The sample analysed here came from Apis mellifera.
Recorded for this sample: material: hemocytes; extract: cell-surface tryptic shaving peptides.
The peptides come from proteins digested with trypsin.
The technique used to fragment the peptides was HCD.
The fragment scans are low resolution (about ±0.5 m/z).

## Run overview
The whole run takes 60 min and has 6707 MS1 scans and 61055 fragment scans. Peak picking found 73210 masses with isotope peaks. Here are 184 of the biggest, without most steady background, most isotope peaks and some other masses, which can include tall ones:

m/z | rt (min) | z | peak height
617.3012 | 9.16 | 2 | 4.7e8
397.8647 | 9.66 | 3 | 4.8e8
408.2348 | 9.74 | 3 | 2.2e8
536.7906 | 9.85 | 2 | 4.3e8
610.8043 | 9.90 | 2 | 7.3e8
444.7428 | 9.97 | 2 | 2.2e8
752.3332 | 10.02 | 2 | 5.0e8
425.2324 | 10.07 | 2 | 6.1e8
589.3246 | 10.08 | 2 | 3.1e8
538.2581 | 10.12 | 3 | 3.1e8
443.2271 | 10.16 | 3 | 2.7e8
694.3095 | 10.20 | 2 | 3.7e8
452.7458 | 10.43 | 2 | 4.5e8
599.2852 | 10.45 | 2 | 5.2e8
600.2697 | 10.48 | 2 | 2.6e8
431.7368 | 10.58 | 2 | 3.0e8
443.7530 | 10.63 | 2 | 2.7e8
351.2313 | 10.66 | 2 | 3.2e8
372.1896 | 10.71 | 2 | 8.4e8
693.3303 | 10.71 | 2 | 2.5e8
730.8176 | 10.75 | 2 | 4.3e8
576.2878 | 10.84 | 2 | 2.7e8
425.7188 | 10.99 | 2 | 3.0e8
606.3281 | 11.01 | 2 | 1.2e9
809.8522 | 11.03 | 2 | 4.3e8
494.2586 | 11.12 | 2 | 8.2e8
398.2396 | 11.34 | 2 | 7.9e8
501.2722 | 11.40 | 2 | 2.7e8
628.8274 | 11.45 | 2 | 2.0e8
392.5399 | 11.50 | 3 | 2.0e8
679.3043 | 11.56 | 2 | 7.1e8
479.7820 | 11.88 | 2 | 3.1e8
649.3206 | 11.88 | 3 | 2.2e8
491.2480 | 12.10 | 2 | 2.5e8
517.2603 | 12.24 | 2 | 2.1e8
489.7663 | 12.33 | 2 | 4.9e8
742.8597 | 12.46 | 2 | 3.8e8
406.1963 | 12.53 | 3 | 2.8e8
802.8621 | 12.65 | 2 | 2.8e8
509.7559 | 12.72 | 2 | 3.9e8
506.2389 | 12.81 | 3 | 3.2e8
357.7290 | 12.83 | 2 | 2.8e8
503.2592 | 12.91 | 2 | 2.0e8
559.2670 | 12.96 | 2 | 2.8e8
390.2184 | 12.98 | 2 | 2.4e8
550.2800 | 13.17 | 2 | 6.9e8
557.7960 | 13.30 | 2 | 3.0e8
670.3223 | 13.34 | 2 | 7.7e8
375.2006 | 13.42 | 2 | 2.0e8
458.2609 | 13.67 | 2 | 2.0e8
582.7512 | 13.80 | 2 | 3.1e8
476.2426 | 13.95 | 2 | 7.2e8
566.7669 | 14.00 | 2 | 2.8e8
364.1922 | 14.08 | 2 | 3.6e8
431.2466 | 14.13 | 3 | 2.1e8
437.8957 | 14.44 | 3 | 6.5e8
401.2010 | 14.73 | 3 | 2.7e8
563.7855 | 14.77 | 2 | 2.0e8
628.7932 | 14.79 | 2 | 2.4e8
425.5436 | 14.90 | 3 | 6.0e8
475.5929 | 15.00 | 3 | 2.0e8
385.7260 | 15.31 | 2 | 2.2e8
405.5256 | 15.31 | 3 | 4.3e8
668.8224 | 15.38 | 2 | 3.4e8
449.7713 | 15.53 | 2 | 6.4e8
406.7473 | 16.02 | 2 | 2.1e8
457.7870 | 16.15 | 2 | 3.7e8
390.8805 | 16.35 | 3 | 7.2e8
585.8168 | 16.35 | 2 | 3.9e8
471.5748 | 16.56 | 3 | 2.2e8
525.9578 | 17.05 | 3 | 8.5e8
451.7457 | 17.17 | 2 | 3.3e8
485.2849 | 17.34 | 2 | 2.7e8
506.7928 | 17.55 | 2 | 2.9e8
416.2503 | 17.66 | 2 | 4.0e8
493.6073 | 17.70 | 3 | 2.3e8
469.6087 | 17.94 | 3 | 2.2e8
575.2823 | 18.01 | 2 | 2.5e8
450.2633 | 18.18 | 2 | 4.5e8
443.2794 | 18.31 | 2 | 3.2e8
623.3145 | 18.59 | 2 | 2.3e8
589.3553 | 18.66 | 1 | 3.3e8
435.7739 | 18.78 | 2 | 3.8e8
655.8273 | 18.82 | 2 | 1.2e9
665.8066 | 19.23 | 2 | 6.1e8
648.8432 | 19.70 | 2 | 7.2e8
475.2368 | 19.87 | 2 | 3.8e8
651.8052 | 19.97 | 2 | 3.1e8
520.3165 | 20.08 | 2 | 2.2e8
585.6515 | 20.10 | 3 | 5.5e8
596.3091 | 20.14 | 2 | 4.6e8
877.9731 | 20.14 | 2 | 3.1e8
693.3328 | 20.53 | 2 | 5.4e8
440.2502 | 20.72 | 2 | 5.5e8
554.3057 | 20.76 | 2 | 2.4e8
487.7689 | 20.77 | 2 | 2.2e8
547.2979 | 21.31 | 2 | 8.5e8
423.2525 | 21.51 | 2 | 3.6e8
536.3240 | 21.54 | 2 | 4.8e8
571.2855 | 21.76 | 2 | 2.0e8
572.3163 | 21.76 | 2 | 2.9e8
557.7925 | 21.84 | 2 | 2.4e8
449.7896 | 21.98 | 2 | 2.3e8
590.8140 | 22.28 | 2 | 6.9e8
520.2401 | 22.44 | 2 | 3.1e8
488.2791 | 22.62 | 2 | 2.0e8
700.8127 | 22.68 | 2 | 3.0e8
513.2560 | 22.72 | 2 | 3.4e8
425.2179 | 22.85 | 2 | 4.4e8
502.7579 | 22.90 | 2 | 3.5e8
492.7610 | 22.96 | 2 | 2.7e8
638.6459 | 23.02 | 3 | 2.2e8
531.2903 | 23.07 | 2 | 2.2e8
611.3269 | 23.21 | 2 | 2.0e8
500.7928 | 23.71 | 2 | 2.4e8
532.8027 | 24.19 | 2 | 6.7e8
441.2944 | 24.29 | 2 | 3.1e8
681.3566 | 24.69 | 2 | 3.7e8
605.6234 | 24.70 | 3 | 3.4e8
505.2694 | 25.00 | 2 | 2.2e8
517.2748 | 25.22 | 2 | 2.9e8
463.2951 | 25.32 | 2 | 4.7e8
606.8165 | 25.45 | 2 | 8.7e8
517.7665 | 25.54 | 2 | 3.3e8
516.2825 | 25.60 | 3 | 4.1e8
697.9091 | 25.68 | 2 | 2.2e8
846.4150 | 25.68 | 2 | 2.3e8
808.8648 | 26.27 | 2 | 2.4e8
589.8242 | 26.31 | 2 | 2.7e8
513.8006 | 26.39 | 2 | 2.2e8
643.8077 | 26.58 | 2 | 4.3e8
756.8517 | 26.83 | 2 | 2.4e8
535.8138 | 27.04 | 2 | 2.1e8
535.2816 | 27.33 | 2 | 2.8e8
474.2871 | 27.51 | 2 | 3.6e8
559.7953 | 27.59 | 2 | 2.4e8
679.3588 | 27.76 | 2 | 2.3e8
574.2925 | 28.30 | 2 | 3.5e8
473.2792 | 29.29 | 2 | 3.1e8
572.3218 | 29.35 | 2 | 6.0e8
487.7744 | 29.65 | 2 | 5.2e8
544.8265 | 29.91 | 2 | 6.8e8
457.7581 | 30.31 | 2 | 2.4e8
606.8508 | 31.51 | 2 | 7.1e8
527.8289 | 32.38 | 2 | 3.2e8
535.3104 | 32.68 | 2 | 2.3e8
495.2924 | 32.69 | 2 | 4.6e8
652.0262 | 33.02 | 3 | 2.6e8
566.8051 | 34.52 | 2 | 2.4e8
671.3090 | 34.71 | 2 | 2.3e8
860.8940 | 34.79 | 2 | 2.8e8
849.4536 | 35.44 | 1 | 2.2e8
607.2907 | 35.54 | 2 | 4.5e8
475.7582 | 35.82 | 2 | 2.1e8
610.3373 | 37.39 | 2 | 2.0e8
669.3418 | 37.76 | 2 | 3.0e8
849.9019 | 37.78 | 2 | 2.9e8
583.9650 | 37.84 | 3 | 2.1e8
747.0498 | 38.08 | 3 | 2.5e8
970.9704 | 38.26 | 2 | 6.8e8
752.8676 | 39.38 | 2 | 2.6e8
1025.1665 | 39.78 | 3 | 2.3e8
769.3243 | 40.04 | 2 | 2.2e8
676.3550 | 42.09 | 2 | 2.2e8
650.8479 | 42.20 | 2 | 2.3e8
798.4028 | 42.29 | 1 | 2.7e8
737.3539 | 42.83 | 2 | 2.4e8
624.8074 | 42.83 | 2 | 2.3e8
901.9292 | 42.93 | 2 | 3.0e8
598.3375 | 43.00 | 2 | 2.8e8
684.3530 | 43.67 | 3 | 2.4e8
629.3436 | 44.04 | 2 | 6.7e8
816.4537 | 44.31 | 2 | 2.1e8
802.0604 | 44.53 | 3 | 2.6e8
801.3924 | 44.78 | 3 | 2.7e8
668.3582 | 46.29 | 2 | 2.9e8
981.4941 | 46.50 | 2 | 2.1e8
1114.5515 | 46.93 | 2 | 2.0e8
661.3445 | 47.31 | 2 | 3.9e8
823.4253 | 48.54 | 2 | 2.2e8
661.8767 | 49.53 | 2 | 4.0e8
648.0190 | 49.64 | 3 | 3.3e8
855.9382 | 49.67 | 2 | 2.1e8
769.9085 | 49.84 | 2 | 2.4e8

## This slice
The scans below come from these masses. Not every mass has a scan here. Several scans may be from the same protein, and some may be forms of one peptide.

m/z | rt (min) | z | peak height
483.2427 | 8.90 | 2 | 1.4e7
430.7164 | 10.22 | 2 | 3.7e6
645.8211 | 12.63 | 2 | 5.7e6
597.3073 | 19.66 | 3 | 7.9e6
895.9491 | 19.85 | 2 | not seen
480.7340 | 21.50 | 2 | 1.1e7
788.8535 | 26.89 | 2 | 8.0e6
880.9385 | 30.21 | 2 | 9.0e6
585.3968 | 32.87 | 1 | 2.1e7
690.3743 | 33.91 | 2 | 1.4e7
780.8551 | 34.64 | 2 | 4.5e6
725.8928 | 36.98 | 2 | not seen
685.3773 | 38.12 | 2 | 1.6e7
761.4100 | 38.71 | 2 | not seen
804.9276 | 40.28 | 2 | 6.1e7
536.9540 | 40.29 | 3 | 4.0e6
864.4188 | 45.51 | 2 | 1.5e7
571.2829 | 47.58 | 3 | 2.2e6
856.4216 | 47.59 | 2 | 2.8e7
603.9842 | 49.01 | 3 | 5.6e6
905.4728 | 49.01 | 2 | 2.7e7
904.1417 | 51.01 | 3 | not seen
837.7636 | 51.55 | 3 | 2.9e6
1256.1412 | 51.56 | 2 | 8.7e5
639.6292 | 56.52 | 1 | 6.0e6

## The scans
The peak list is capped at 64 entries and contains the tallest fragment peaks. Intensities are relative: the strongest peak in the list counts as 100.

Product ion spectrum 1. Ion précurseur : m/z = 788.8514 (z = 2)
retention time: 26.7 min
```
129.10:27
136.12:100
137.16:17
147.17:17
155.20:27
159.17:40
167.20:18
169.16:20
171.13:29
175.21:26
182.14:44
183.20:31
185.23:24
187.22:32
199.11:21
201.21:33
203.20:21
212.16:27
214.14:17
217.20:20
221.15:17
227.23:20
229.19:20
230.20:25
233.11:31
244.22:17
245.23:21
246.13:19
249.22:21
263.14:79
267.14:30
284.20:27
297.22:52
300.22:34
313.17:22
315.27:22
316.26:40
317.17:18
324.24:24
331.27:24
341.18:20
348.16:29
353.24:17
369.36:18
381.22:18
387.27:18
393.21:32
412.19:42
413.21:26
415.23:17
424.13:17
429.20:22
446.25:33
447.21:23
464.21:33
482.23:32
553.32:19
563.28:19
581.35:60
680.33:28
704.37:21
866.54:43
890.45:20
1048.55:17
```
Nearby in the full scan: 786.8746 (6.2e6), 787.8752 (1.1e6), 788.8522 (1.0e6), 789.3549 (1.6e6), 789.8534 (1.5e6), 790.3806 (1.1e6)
Assignments: 297.22 = y2 +M(ox)M | 412.19 = y3 +D | 267.14 = b2 +EH | 324.24 = b3 +G | 482.23 = b5 +SA | 581.35 = b6 +V | 680.33 = b7 +V | 369.36 = b8(2+) +G | 866.54 = b9 +E | 249.22 = b2-H2O | 393.21 = b4-H2O | 464.21 = b5-H2O | 563.28 = b6-H2O | 1048.55 = b11-H2O | 553.32 = a6
Ranking: {"EHGSAVVGEVTVDM(ox)M": 0.85, "EHGSAVVGEVTVDMM(ox)": 0.15}
The fragments leave the site open.

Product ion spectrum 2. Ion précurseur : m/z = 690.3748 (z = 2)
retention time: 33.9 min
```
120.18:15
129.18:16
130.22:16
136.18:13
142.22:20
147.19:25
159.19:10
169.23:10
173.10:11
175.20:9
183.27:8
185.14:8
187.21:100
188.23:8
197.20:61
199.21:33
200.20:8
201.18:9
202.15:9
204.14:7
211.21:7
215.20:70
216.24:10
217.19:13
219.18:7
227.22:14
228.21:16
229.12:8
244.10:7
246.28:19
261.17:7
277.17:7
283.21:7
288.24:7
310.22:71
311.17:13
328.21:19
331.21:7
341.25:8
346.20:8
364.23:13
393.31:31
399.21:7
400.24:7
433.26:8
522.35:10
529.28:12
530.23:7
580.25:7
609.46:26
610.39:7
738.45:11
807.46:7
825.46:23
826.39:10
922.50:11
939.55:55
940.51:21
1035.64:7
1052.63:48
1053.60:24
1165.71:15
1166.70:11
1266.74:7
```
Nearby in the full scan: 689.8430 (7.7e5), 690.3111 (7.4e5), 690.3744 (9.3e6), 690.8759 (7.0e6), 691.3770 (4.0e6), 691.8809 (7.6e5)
Assignments: 147.19 = y1 +K | 246.28 = y2 +V | 393.31 = y3 +F | 522.35 = y4 +E | 609.46 = y5 +S | 738.45 = y6 +E | 825.46 = y7 +S | 939.55 = y8 +N | 1052.63 = y9 +L | 1165.71 = y10 +I | 1266.74 = y11 +T | 215.20 = b2 +IT | 328.21 = b3 +I | 129.18 = y1-H2O | 130.22 = y1-NH3 | 228.21 = y2-H2O | 807.46 = y7-H2O | 922.50 = y8-NH3 | 1035.64 = y9-NH3 | 197.20 = b2-H2O | 310.22 = b3-H2O | 187.21 = a2 | 120.18 = imm F | 610.39 = y5 13C | 826.39 = y7 13C | 940.51 = y8 13C | 1053.60 = y9 13C | 1166.70 = y10 13C
Ranking: {"ITILNSESEFVK": 0.99}

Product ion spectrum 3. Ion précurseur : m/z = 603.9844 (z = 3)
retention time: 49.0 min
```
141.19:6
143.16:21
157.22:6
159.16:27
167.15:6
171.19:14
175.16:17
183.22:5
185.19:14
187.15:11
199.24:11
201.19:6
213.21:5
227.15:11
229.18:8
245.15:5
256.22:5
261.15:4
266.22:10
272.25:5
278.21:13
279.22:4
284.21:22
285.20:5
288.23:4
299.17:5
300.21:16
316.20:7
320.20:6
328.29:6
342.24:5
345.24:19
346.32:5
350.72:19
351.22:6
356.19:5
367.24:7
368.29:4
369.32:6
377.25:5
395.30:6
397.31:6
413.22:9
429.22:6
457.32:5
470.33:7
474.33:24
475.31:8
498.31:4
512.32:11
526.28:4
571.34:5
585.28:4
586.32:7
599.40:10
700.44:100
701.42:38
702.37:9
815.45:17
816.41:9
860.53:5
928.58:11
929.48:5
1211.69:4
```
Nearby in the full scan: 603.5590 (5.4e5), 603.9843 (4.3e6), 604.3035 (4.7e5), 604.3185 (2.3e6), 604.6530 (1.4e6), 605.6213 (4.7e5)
Assignments: 175.16 = y1 +R | 288.23 = y2 +I | 345.24 = y3 +G | 474.33 = y4 +E | 700.44 = y6 +PE | 350.72 = y6(2+) | 815.45 = y7 +D | 928.58 = y8 +L | 1211.69 = y11 +PSV | 171.19 = b2 +GL | 284.21 = b3 +L | 470.33 = b4 +W | 599.40 = b5 +E | 300.21 = b5(2+) | 498.31 = b9(2+) | 157.22 = y1-H2O | 328.29 = y3-NH3 | 457.32 = y4-NH3 | 585.28 = y5-H2O | 586.32 = y5-NH3 | 266.22 = b3-H2O | 143.16 = a2 | 256.22 = a3 | 571.34 = a5 | 159.16 = imm W | 475.31 = y4 13C | 701.42 = y6 13C | 816.41 = y7 13C | 929.48 = y8 13C
Ranking: {"GLLWEPSVLDPEEGIR": 0.99}

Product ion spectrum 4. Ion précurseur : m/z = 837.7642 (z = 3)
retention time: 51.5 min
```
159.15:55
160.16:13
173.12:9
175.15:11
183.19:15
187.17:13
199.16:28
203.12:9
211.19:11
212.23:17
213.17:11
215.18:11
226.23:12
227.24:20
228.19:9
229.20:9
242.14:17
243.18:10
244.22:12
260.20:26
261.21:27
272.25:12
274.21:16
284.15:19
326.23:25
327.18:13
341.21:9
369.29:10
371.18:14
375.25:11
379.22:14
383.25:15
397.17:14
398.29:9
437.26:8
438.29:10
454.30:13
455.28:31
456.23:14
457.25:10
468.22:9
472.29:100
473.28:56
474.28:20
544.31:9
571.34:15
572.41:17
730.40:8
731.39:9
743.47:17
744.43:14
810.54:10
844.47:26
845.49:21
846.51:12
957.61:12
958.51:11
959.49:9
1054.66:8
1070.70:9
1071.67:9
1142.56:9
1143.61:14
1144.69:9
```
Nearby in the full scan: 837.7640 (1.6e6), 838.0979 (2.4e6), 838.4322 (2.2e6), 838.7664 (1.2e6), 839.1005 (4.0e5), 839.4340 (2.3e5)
Assignments: 261.21 = y2 +NK | 375.25 = y3 +N | 472.29 = y4 +P | 571.34 = y5 +V | 743.47 = y7 +GD | 844.47 = y8 +T | 957.61 = y9 +I | 1070.70 = y10 +L | 173.12 = b2 +DG | 260.20 = b3 +S | 1142.56 = b11 | 244.22 = y2-NH3 | 454.30 = y4-H2O | 455.28 = y4-NH3 | 242.14 = b3-H2O | 371.18 = b4-H2O | 468.22 = b5-H2O | 159.15 = imm W
Ranking: {"DGSEPLPEGLFWLLITGDVPNNK": 0.99}

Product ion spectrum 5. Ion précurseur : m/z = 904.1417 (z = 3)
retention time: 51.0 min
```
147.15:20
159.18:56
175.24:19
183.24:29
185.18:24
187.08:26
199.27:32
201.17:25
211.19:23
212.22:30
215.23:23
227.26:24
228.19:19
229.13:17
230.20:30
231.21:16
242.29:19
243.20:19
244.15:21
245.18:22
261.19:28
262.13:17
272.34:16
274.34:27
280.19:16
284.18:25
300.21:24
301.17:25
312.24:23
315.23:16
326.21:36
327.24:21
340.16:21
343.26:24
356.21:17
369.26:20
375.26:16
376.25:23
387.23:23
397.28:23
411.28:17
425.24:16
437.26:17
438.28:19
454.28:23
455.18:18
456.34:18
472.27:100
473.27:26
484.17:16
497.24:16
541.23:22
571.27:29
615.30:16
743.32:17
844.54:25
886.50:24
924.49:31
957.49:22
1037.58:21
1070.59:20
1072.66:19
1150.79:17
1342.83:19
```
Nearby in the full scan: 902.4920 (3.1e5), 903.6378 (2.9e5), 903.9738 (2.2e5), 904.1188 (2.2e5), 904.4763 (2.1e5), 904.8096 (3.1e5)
Relative to scan 4, the neutral mass is about 199.13 Da heavier. Shared peaks include that scan's y2, y3, y4, y5, y7, y8 and y9.
Assignments: 147.15 = y1 +K | 261.19 = y2 +N | 375.26 = y3 +N | 472.27 = y4 +P | 571.27 = y5 +V | 743.32 = y7 +GD | 844.54 = y8 +T | 957.49 = y9 +I | 315.23 = b3 +AKD | 230.20 = b5(2+) +GS | 343.26 = b7(2+) +EP | 541.23 = b11(2+) | 243.20 = y2-H2O | 244.15 = y2-NH3 | 454.28 = y4-H2O | 1070.59 = y10 or b20(2+) | 159.18 = imm W | 473.27 = y4 13C
Ranking: {"AKDGSEPLPEGLFWLLITGDVPNNK": 0.99}

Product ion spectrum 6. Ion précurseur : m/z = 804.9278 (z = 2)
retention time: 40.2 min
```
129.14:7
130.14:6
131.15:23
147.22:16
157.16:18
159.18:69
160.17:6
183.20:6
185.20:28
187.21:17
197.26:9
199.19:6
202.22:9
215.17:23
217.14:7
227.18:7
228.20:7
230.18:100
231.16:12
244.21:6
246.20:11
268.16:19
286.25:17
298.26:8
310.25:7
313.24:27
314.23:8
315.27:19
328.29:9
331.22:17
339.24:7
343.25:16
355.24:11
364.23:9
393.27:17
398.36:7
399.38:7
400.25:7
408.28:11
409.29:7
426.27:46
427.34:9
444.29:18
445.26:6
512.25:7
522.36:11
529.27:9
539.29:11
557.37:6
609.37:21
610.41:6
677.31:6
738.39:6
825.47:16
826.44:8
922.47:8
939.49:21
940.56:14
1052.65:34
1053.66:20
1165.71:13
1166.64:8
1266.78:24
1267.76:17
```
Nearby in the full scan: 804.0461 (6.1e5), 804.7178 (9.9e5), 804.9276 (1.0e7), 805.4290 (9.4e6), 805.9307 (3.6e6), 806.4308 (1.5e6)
Compared with scan 2, the neutral mass is about 229.11 Da heavier. The peaks in common include that scan's y4, y5, y6, y7, y8, y9, y10 and y11. Moved by the same mass: that scan's b2 to 444.29 (b5 here), b3 to 557.37 (b6 here).
Assignments: 147.22 = y1 +K | 246.20 = y2 +V | 393.27 = y3 +F | 522.36 = y4 +E | 609.37 = y5 +S | 738.39 = y6 +E | 825.47 = y7 +S | 939.49 = y8 +N | 1052.65 = y9 +L | 1165.71 = y10 +I | 1266.78 = y11 +T | 159.18 = b2 +SA | 230.18 = b3 +A | 343.25 = b4 +I | 444.29 = b5 +T | 557.37 = b6 +I | 129.14 = y1-H2O | 922.47 = y8-NH3 | 426.27 = b5-H2O | 539.29 = b6-H2O | 131.15 = a2 | 202.22 = a3 | 315.27 = a4 | 427.34 = b5-H2O 13C | 445.26 = b5 13C | 610.41 = y5 13C | 826.44 = y7 13C | 940.56 = y8 13C | 1053.66 = y9 13C | 1166.64 = y10 13C | 1267.76 = y11 13C
Ranking: {"SAAITILNSESEFVK": 0.99}

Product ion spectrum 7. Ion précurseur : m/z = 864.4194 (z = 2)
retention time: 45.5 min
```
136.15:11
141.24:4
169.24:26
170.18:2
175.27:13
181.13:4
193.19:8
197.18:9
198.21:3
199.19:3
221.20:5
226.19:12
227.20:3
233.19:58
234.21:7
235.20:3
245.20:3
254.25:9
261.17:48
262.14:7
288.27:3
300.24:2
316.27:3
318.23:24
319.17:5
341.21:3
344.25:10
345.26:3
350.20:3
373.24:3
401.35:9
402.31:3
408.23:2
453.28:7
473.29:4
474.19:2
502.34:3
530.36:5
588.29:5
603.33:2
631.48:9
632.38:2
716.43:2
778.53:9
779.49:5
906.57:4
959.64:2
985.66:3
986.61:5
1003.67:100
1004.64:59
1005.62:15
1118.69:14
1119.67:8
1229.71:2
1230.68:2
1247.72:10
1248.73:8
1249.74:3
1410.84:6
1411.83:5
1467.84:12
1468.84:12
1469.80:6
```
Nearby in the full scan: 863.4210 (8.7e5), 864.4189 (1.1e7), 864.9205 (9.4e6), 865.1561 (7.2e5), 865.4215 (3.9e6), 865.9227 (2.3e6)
Assignments: 175.27 = y1 +R | 288.27 = y2 +L | 401.35 = y3 +L | 530.36 = y4 +E | 631.48 = y5 +T | 778.53 = y6 +F | 906.57 = y7 +Q | 1003.67 = y8 +P | 502.34 = y8(2+) | 1118.69 = y9 +D | 1247.72 = y10 +E | 1410.84 = y11 +Y | 1467.84 = y12 +G | 261.17 = b2 +M(ox)L | 318.23 = b3 +G | 985.66 = y8-H2O | 986.61 = y8-NH3 | 1229.71 = y10-H2O | 300.24 = b3-H2O | 233.19 = a2 | 453.28 = a4 | 136.15 = imm Y | 402.31 = y3 13C | 632.38 = y5 13C | 779.49 = y6 13C | 1004.64 = y8 13C | 1119.67 = y9 13C | 1248.73 = y10 13C | 1411.83 = y11 13C | 1468.84 = y12 13C
Ranking: {"M(ox)LGYEDPQFTELLR": 0.99}

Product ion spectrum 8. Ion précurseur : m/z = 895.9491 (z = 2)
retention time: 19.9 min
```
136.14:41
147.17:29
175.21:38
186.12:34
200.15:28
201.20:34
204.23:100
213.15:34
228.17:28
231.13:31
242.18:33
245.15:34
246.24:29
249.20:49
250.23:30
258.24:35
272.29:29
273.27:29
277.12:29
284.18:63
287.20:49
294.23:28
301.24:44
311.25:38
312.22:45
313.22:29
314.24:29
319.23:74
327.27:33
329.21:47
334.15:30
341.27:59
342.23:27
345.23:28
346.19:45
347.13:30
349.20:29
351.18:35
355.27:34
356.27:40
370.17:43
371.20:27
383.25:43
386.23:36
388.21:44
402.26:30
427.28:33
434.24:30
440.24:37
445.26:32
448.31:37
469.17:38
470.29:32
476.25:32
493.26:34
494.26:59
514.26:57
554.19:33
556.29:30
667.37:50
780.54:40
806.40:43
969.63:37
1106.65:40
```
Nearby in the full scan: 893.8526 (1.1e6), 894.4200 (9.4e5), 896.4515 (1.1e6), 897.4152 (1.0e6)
Assignments: 147.17 = y1 +K | 204.23 = y2 +G | 319.23 = y3 +N(deam) | 434.24 = y4 +D | 806.40 = y8 | 969.63 = y9 +Y | 1106.65 = y10 +H | 287.20 = b3 +TGQ | 388.21 = b4 +T | 301.24 = y3-H2O | 136.14 = imm Y
Ranking: {"TGQTVVVHYTGTLDN(deam)GK": 0.99}

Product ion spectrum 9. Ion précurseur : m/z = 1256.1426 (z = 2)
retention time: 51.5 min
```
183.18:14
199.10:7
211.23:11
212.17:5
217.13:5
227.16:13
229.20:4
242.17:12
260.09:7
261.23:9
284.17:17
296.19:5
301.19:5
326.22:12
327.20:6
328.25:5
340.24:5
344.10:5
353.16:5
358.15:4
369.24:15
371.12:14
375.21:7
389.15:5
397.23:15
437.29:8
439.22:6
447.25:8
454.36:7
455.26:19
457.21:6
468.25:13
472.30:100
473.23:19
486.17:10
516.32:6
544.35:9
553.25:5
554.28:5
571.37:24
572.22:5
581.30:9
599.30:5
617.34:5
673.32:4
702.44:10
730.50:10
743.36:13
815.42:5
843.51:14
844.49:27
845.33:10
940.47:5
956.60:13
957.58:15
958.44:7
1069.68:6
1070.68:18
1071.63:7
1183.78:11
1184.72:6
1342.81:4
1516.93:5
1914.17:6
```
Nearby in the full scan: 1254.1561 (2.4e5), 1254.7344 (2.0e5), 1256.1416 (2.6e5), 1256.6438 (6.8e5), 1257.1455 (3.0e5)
The same neutral mass as scan 4, at another charge and at about the same time. Shared peaks include that scan's y2, y3, y4, y5, y7, y8, y9 and y10.
Assignments: 261.23 = y2 +NK | 375.21 = y3 +N | 472.30 = y4 +P | 571.37 = y5 +V | 743.36 = y7 +GD | 844.49 = y8 +T | 957.58 = y9 +I | 1070.68 = y10 +L | 1183.78 = y11 +L | 1516.93 = y13 +FW | 815.42 = y14(2+) +L | 260.09 = b3 +DGS | 389.15 = b4 +E | 486.17 = b5 +P | 599.30 = b6 +L | 358.15 = y3-NH3 | 454.36 = y4-H2O | 455.26 = y4-NH3 | 940.47 = y9-NH3 | 242.17 = b3-H2O | 371.12 = b4-H2O | 468.25 = b5-H2O | 581.30 = b6-H2O | 473.23 = y4 13C | 572.22 = y5 13C | 845.33 = y8 13C | 958.44 = y9 13C | 1071.63 = y10 13C | 1184.72 = y11 13C
Ranking: {"DGSEPLPEGLFWLLITGDVPNNK": 0.99}

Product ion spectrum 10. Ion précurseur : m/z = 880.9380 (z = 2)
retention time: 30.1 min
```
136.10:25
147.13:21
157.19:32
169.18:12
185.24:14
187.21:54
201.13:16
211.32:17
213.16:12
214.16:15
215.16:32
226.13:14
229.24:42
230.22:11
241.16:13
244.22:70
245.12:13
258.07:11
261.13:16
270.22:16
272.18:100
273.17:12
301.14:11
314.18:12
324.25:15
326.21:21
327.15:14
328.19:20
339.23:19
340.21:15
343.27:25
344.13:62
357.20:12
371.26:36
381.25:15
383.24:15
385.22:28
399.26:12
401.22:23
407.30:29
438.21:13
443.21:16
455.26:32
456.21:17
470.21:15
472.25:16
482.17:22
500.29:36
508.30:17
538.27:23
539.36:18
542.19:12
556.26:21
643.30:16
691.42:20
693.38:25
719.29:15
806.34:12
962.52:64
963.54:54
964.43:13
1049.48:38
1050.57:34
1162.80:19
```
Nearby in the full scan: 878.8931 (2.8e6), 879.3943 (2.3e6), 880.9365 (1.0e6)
Assignments: 147.13 = y1 +K | 407.30 = y3 +YP | 508.30 = y4 +T | 693.38 = y6 +GQ | 962.52 = y9 +PGD | 1049.48 = y10 +S | 157.19 = b2 +GV | 272.18 = b3 +D | 371.26 = b4 +V | 500.29 = b5 +E | 226.13 = y2-H2O | 343.27 = a4 | 472.25 = a5 | 244.22 = y2 or a3 | 136.10 = imm Y
Ranking: {"GVDVEVLSPGDGQTYPK": 0.99}

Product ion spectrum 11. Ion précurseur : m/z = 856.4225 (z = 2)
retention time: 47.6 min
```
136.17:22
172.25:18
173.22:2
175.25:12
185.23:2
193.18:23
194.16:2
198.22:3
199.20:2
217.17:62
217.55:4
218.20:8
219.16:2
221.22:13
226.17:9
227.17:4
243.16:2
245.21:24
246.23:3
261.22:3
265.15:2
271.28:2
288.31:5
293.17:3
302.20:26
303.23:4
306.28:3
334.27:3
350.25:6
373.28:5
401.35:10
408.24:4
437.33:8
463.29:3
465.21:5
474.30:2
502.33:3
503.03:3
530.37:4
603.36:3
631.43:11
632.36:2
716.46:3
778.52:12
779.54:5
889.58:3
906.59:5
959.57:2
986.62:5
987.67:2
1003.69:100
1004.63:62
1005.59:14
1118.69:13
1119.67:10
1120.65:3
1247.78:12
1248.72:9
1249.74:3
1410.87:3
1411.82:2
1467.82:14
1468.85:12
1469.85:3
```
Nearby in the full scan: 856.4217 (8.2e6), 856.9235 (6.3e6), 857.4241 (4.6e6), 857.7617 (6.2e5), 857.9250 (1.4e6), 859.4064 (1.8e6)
Relative to scan 7, the neutral mass is about 15.99 Da lighter. The peaks in common include scan 7's y6, y7, y8, y8(2+), y9, y10, y11 and y12. Moved by the same mass: that scan's b2 to 245.21, b3 to 302.20.
Assignments: 175.25 = y1 +R | 288.31 = y2 +L | 401.35 = y3 +L | 530.37 = y4 +E | 631.43 = y5 +T | 778.52 = y6 +F | 906.59 = y7 +Q | 1003.69 = y8 +P | 502.33 = y8(2+) | 1118.69 = y9 +D | 1247.78 = y10 +E | 1410.87 = y11 +Y | 1467.82 = y12 +G | 245.21 = b2 +ML | 302.20 = b3 +G | 465.21 = b4 +Y | 271.28 = y2-NH3 | 889.58 = y7-NH3 | 986.62 = y8-NH3 | 217.17 = a2 | 437.33 = a4 | 136.17 = imm Y | 632.36 = y5 13C | 779.54 = y6 13C | 987.67 = y8-NH3 13C | 1004.63 = y8 13C | 1119.67 = y9 13C | 1248.72 = y10 13C | 1411.82 = y11 13C | 1468.85 = y12 13C
Ranking: {"MLGYEDPQFTELLR": 0.99}

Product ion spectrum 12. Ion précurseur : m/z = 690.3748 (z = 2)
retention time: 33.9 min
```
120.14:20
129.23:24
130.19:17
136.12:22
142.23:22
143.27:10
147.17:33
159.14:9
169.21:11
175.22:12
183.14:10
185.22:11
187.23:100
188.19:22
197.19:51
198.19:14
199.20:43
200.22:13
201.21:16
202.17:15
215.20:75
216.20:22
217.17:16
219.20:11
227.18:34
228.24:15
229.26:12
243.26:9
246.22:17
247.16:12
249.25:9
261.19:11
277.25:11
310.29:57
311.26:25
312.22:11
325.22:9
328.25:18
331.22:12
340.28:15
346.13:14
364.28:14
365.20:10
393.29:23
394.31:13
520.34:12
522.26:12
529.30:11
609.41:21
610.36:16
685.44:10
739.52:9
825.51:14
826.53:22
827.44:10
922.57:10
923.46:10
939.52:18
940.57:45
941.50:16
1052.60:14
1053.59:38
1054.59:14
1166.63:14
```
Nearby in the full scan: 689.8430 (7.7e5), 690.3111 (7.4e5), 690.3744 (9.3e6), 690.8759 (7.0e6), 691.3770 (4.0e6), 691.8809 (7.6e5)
Same precursor as scan 2 and at about the same time. The peaks in common include scan 2's y1, y2, y3, y4, y5, y7, y8 and y9.
Assignments: 147.17 = y1 +K | 246.22 = y2 +V | 393.29 = y3 +F | 522.26 = y4 +E | 609.41 = y5 +S | 825.51 = y7 +SE | 939.52 = y8 +N | 1052.60 = y9 +L | 215.20 = b2 +IT | 328.25 = b3 +I | 129.23 = y1-H2O | 197.19 = b2-H2O | 310.29 = b3-H2O | 187.23 = a2 | 120.14 = imm F
Ranking: {"ITILNSESEFVK": 0.99}

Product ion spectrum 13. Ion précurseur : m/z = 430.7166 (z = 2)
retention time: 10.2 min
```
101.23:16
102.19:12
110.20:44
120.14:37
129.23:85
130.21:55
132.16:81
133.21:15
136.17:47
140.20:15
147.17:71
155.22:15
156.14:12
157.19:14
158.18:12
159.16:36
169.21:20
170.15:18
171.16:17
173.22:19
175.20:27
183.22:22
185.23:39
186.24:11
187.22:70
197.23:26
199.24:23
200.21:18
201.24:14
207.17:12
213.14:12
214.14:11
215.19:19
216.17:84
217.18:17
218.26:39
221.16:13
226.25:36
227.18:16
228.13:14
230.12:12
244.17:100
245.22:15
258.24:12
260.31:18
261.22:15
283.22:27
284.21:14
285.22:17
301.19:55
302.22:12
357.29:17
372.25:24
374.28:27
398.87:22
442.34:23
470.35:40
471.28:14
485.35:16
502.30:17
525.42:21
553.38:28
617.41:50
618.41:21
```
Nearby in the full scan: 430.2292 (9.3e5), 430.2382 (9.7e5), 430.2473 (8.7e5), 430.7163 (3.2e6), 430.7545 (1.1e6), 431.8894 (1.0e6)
Assignments: 147.17 = y1 +K | 218.26 = y2 +A | 374.28 = y4 +GV | 502.30 = y5 +Q | 617.41 = y6 +D | 244.17 = b2 +GW | 129.23 = y1-H2O | 357.29 = y4-NH3 | 485.35 = y5-NH3 | 226.25 = b2-H2O | 216.17 = a2 | 159.16 = imm W | 618.41 = y6 13C
Ranking: {"GWDQGVAK": 0.85, "anything else": 0.15}

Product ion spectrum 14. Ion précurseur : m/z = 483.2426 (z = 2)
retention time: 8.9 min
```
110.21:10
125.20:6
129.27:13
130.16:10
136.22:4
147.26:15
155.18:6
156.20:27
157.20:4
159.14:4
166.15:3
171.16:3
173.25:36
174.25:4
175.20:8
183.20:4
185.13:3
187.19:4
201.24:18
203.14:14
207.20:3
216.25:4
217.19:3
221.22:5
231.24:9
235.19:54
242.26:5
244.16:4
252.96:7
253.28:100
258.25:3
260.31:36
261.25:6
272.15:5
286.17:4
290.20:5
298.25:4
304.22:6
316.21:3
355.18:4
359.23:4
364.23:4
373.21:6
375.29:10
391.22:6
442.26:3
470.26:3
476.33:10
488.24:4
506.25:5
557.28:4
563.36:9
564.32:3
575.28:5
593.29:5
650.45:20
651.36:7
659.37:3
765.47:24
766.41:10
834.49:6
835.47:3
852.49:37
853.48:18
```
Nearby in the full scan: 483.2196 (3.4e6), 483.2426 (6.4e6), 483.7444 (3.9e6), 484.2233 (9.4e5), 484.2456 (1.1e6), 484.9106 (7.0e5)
Assignments: 147.26 = y1 +K | 260.31 = y2 +L | 375.29 = y3 +D | 476.33 = y4 +T | 563.36 = y5 +S | 650.45 = y6 +S | 765.47 = y7 +D | 852.49 = y8 +S | 201.24 = b2 +LS | 316.21 = b3 +D | 129.27 = y1-H2O | 242.26 = y2-H2O | 834.49 = y8-H2O | 183.20 = b2-H2O | 298.25 = b3-H2O | 173.25 = a2 | 564.32 = y5 13C | 651.36 = y6 13C | 766.41 = y7 13C | 853.48 = y8 13C
Ranking: {"LSDSSTDLK": 0.99}

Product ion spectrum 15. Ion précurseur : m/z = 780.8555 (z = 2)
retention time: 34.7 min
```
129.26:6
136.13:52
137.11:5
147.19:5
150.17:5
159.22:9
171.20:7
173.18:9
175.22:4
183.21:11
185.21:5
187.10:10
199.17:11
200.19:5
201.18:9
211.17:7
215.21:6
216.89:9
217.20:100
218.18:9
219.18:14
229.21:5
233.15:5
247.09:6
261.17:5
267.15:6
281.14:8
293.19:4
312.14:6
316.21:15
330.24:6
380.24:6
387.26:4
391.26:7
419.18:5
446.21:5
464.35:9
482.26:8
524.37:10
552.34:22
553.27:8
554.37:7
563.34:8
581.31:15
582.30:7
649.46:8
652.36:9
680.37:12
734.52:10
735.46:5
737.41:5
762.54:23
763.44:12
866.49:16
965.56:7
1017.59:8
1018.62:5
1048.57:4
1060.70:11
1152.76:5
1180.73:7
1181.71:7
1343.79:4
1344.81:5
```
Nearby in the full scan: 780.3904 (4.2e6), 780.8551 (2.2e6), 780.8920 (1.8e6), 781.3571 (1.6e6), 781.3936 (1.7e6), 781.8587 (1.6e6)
Against scan 1, this peptide measures about 15.99 Da lighter. The peaks in common include scan 1's b2, b5, b6, b7 and b9. Shifted by that mass: scan 1's y2 to 281.14.
Assignments: 150.17 = y1 +M | 281.14 = y2 +M | 267.15 = b2 +EH | 482.26 = b5 +GSA | 581.31 = b6 +V | 680.37 = b7 +V | 737.41 = b8 +G | 866.49 = b9 +E | 965.56 = b10 +V | 464.35 = b5-H2O | 563.34 = b6-H2O | 1048.57 = b11-H2O | 652.36 = a7 | 582.30 = b6 13C
Ranking: {"EHGSAVVGEVTVDMM": 0.90}

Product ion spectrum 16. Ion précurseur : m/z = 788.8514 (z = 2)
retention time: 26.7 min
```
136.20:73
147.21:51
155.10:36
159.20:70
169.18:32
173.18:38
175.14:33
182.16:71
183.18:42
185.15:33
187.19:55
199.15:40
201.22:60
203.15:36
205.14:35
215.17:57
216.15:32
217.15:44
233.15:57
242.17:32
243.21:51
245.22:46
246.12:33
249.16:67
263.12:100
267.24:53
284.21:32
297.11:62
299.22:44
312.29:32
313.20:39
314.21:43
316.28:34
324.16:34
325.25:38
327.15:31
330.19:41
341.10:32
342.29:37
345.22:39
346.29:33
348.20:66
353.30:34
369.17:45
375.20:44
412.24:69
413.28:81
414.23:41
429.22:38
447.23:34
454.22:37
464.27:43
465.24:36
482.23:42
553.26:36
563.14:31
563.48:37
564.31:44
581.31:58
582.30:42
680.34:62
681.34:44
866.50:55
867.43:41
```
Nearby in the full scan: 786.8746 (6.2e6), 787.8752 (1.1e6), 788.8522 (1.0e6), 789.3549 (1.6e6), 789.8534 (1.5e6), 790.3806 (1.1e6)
The same precursor as scan 1 and at about the same time. Recurring here: scan 1's b2, b3, b5, b6, b7, b9, y2 and y3.
Assignments: 297.11 = y2 +M(ox)M | 412.24 = y3 +D | 267.24 = b2 +EH | 324.16 = b3 +G | 482.23 = b5 +SA | 581.31 = b6 +V | 680.34 = b7 +V | 866.50 = b9 +GE
Ranking: {"EHGSAVVGEVTVDM(ox)M": 0.85, "EHGSAVVGEVTVDMM(ox)": 0.10}
The fragments leave the site open.

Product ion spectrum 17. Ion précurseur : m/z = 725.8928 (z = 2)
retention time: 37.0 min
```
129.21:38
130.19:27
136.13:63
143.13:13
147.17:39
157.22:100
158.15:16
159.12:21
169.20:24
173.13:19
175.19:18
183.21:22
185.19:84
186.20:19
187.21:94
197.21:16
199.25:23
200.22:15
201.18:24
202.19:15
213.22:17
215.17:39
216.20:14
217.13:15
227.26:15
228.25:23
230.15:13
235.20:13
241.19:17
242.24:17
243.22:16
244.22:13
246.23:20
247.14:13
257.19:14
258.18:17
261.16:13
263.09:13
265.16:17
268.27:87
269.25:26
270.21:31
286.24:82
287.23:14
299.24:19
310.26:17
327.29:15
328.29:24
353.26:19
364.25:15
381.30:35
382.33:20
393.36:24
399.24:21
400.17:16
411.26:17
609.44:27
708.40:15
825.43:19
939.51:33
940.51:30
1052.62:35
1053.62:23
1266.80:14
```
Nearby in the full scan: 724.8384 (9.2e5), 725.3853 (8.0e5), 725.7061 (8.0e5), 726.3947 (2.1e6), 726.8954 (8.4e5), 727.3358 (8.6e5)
Against scan 2, the neutral mass is about 71.04 Da heavier. The peaks in common include that scan's y1, y2, y3, y7, y8, y9 and y11. Moved by the same mass: that scan's b2 to 286.24 (b3 here), b3 to 399.24 (b4 here).
Assignments: 147.17 = y1 +K | 246.23 = y2 +V | 393.36 = y3 +F | 825.43 = y7 | 939.51 = y8 +N | 1052.62 = y9 +L | 1266.80 = y11 +TI | 185.19 = b2 +AI | 286.24 = b3 +T | 399.24 = b4 +I | 129.21 = y1-H2O | 228.25 = y2-H2O | 268.27 = b3-H2O | 381.30 = b4-H2O | 157.22 = a2 | 258.18 = a3 | 609.44 = y5 or b6-NH3 | 1053.62 = y9 13C
Ranking: {"AITILNSESEFVK": 0.99}

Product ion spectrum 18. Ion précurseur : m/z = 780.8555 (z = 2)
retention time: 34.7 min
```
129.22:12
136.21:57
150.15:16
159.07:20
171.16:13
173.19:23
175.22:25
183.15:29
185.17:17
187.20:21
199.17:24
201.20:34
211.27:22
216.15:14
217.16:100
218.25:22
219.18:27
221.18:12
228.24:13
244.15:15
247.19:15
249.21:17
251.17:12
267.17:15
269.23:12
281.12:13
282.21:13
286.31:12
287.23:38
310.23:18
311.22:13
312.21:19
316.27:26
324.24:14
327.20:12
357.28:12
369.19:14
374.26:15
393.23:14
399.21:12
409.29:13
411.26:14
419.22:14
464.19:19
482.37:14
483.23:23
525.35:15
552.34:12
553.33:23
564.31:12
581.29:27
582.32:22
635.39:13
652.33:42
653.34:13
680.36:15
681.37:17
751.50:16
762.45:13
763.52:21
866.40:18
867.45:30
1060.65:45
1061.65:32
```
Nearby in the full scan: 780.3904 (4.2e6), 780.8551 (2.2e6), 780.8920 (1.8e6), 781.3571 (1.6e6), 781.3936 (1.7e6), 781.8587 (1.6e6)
The same precursor as scan 15 and at about the same time. Shared peaks include scan 15's b2, b5, b6, b7, b9, y1 and y2.
Assignments: 150.15 = y1 +M | 281.12 = y2 +M | 267.17 = b2 +EH | 324.24 = b3 +G | 411.26 = b4 +S | 482.37 = b5 +A | 581.29 = b6 +V | 680.36 = b7 +V | 866.40 = b9 +GE | 249.21 = b2-H2O | 393.23 = b4-H2O | 464.19 = b5-H2O | 553.33 = a6
Ranking: {"EHGSAVVGEVTVDMM": 0.99}

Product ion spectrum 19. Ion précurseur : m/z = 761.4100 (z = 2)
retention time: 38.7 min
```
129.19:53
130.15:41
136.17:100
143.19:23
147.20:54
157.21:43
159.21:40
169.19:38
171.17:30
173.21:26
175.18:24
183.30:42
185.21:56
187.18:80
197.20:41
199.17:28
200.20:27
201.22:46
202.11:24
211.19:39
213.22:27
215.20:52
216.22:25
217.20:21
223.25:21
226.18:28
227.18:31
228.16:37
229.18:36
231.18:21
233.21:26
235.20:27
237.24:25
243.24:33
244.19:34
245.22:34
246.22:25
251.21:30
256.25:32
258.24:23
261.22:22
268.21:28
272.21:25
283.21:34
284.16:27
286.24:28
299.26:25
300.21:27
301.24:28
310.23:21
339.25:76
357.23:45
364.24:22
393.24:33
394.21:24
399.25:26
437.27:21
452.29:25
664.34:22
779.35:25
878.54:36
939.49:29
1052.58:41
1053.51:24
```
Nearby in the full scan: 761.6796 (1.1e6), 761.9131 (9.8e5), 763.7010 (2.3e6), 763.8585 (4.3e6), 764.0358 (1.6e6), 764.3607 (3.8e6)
Relative to scan 17, the neutral mass is about 71.03 Da heavier. Recurring here: that scan's y1, y3, y8 and y9. Moved by the same mass: that scan's b2 to 256.25 (b3 here), b3 to 357.23 (b4 here).
Assignments: 147.20 = y1 +K | 393.24 = y3 +FV | 939.49 = y8 | 1052.58 = y9 +L | 143.19 = b2 +AA | 256.25 = b3 +I | 357.23 = b4 +T | 129.19 = y1-H2O | 339.25 = b4-H2O | 452.29 = b5-H2O | 228.16 = a3 or y2-H2O | 1053.51 = y9 13C
Ranking: {"AAITILNSESEFVK": 0.99}

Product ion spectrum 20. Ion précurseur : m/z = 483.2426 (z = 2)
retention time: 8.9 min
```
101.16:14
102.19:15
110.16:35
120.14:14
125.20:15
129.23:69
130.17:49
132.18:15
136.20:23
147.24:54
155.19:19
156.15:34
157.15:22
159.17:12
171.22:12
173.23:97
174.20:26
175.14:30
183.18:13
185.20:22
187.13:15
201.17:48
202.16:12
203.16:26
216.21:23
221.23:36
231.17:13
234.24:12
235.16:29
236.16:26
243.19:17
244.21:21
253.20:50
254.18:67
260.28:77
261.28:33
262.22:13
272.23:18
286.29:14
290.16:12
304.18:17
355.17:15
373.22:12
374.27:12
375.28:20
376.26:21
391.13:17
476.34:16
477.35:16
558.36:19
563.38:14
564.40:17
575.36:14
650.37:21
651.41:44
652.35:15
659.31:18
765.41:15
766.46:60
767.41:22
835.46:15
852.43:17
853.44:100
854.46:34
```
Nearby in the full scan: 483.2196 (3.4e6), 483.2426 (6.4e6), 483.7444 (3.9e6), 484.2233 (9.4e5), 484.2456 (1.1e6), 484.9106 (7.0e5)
The same precursor as scan 14 and at about the same time. Recurring here: scan 14's y1, y2, y3, y4, y5, y6, y7 and y8.
Assignments: 147.24 = y1 +K | 260.28 = y2 +L | 375.28 = y3 +D | 476.34 = y4 +T | 563.38 = y5 +S | 650.37 = y6 +S | 765.41 = y7 +D | 852.43 = y8 +S | 201.17 = b2 +LS | 129.23 = y1-H2O | 243.19 = y2-NH3 | 835.46 = y8-NH3 | 183.18 = b2-H2O | 173.23 = a2
Ranking: {"LSDSSTDLK": 0.99}

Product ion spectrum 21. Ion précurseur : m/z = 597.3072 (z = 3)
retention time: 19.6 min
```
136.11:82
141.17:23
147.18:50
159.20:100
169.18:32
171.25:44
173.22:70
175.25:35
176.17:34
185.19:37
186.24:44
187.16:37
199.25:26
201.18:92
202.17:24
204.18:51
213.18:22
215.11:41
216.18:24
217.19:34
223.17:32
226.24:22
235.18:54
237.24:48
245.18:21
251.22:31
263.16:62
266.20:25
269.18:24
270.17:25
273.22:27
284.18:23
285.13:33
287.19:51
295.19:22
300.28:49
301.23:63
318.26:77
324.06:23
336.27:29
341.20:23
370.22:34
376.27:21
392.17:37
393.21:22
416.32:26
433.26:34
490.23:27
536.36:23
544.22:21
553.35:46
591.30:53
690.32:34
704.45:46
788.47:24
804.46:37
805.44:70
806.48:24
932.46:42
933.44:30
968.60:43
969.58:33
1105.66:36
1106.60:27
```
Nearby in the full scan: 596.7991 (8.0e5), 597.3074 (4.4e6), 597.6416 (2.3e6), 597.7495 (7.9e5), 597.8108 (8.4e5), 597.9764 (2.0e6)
Against scan 8, the neutral mass is about 0.98 Da lighter. The peaks in common include scan 8's b3, y1 and y2.
Assignments: 147.18 = y1 +K | 204.18 = y2 +G | 318.26 = y3 +N | 433.26 = y4 +D | 217.19 = y4(2+) | 704.45 = y7 +GTL | 805.44 = y8 +T | 968.60 = y9 +Y | 1105.66 = y10 +H | 553.35 = y10(2+) | 159.20 = b2 +TG | 287.19 = b3 +Q | 186.24 = y2-H2O | 300.28 = y3-H2O | 416.32 = y4-NH3 | 788.47 = y8-NH3 | 141.17 = b2-H2O | 269.18 = b3-H2O | 270.17 = b3-NH3 | 370.22 = b4-H2O | 544.22 = b10(2+) or y10-H2O(2+) | 136.11 = imm Y | 806.48 = y8 13C | 969.58 = y9 13C | 1106.60 = y10 13C
Ranking: {"TGQTVVVHYTGTLDNGK": 0.99}

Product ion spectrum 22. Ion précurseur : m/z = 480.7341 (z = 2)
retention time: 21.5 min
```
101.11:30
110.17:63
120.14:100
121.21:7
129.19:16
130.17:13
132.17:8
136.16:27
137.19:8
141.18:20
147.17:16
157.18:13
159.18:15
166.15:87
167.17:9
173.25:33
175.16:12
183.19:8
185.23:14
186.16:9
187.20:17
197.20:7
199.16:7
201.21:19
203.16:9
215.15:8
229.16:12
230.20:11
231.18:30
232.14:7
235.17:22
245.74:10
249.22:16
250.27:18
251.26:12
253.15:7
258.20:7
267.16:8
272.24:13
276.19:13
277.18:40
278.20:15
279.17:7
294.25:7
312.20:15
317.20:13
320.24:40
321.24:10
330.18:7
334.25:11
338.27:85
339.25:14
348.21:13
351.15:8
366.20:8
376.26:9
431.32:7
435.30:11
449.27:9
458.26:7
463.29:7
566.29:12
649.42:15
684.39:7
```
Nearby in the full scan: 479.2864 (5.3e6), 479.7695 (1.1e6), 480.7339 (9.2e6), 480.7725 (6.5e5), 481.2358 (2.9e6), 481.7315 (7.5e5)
Assignments: 166.15 = y1 +F | 294.25 = y2 +Q | 201.21 = b2 +SL | 338.27 = b3 +H | 435.30 = b4 +P | 566.29 = b5 +M | 276.19 = y2-H2O | 277.18 = y2-NH3 | 183.19 = b2-H2O | 320.24 = b3-H2O | 649.42 = b6-H2O | 173.25 = a2 | 110.17 = imm H | 120.14 = imm F
Ranking: {"SLHPMTQF": 0.99}

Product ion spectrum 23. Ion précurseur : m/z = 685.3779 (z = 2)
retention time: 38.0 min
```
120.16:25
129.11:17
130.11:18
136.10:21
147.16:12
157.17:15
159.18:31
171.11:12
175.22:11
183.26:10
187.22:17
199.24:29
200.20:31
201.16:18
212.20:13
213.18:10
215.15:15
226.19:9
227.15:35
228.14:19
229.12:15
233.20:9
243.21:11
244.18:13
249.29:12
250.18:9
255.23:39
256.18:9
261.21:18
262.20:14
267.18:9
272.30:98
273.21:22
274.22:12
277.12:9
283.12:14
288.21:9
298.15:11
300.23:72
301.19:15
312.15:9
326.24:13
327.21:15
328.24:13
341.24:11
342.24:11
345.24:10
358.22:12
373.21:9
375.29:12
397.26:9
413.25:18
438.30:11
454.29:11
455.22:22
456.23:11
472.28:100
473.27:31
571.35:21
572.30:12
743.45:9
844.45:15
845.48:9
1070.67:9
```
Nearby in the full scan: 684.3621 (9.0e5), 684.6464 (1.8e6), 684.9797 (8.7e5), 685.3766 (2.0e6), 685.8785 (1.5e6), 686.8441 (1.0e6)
Against scan 9, this peptide measures about 1141.53 Da lighter. Shared peaks include that scan's y2, y3, y4, y5, y7, y8 and y10.
Assignments: 147.16 = y1 +K | 261.21 = y2 +N | 375.29 = y3 +N | 472.28 = y4 +P | 571.35 = y5 +V | 743.45 = y7 +GD | 844.45 = y8 +T | 1070.67 = y10 +LI | 300.23 = b2 +WL | 413.25 = b3 +L | 129.11 = y1-H2O | 130.11 = y1-NH3 | 243.21 = y2-H2O | 244.18 = y2-NH3 | 358.22 = y3-NH3 | 454.29 = y4-H2O | 455.22 = y4-NH3 | 272.30 = a2 | 473.27 = y4 13C | 845.48 = y8 13C
Ranking: {"WLLITGDVPNNK": 0.99}

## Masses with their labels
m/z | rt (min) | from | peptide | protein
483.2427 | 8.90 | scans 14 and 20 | LSDSSTDLK | Citrate synthase (A0A7M7R5Z7)
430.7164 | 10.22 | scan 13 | GWDQGVAK | peptidylprolyl isomerase (A0A7M7IS49)
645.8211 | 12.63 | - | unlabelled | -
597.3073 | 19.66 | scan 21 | TGQTVVVHYTGTLDNGK | peptidylprolyl isomerase (A0A7M7IS49)
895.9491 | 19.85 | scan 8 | TGQTVVVHYTGTLDN(deam)GK | peptidylprolyl isomerase (A0A7M7IS49)
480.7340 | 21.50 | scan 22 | SLHPMTQF | Citrate synthase (A0A7M7R5Z7)
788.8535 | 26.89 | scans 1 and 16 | EHGSAVVGEVTVDM(ox)M (site uncertain) | Citrate synthase (A0A7M7R5Z7)
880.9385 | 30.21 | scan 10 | GVDVEVLSPGDGQTYPK | peptidylprolyl isomerase (A0A7M7IS49)
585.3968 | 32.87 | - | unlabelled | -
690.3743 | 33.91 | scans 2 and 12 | ITILNSESEFVK | Citrate synthase (A0A7M7R5Z7)
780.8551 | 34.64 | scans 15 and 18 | EHGSAVVGEVTVDMM | Citrate synthase (A0A7M7R5Z7)
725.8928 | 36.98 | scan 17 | AITILNSESEFVK | Citrate synthase (A0A7M7R5Z7)
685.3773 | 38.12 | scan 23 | WLLITGDVPNNK | Citrate synthase (A0A7M7R5Z7)
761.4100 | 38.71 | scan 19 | AAITILNSESEFVK | Citrate synthase (A0A7M7R5Z7)
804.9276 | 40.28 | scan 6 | SAAITILNSESEFVK | Citrate synthase (A0A7M7R5Z7)
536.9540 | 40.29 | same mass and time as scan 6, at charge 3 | SAAITILNSESEFVK | Citrate synthase (A0A7M7R5Z7)
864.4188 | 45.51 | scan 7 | M(ox)LGYEDPQFTELLR | Citrate synthase (A0A7M7R5Z7)
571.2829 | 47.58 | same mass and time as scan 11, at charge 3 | MLGYEDPQFTELLR | Citrate synthase (A0A7M7R5Z7)
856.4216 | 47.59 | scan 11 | MLGYEDPQFTELLR | Citrate synthase (A0A7M7R5Z7)
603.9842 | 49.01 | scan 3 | GLLWEPSVLDPEEGIR | Citrate synthase (A0A7M7R5Z7)
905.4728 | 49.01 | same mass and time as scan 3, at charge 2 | GLLWEPSVLDPEEGIR | Citrate synthase (A0A7M7R5Z7)
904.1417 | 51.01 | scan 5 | AKDGSEPLPEGLFWLLITGDVPNNK | Citrate synthase (A0A7M7R5Z7)
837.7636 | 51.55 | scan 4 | DGSEPLPEGLFWLLITGDVPNNK | Citrate synthase (A0A7M7R5Z7)
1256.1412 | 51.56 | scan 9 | DGSEPLPEGLFWLLITGDVPNNK | Citrate synthase (A0A7M7R5Z7)
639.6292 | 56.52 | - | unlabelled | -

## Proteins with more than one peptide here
- Scans 1, 2, 3, 4, 5, 6, 7, 9, 11, 12, 14, 15, 16, 17, 18, 19, 20, 22 and 23: 12 peptides of Citrate synthase (410059, A0A7M7R5Z7). These scans cover residues 26-34, 54-68, 77-92, 108-132, 161-183 and 242-255 of its 462 residues.
- Scans 8, 10, 13 and 21: 3 peptides of peptidylprolyl isomerase (552115, A0A7M7IS49). These scans cover residues 2-35 and 59-66 of its 109 residues.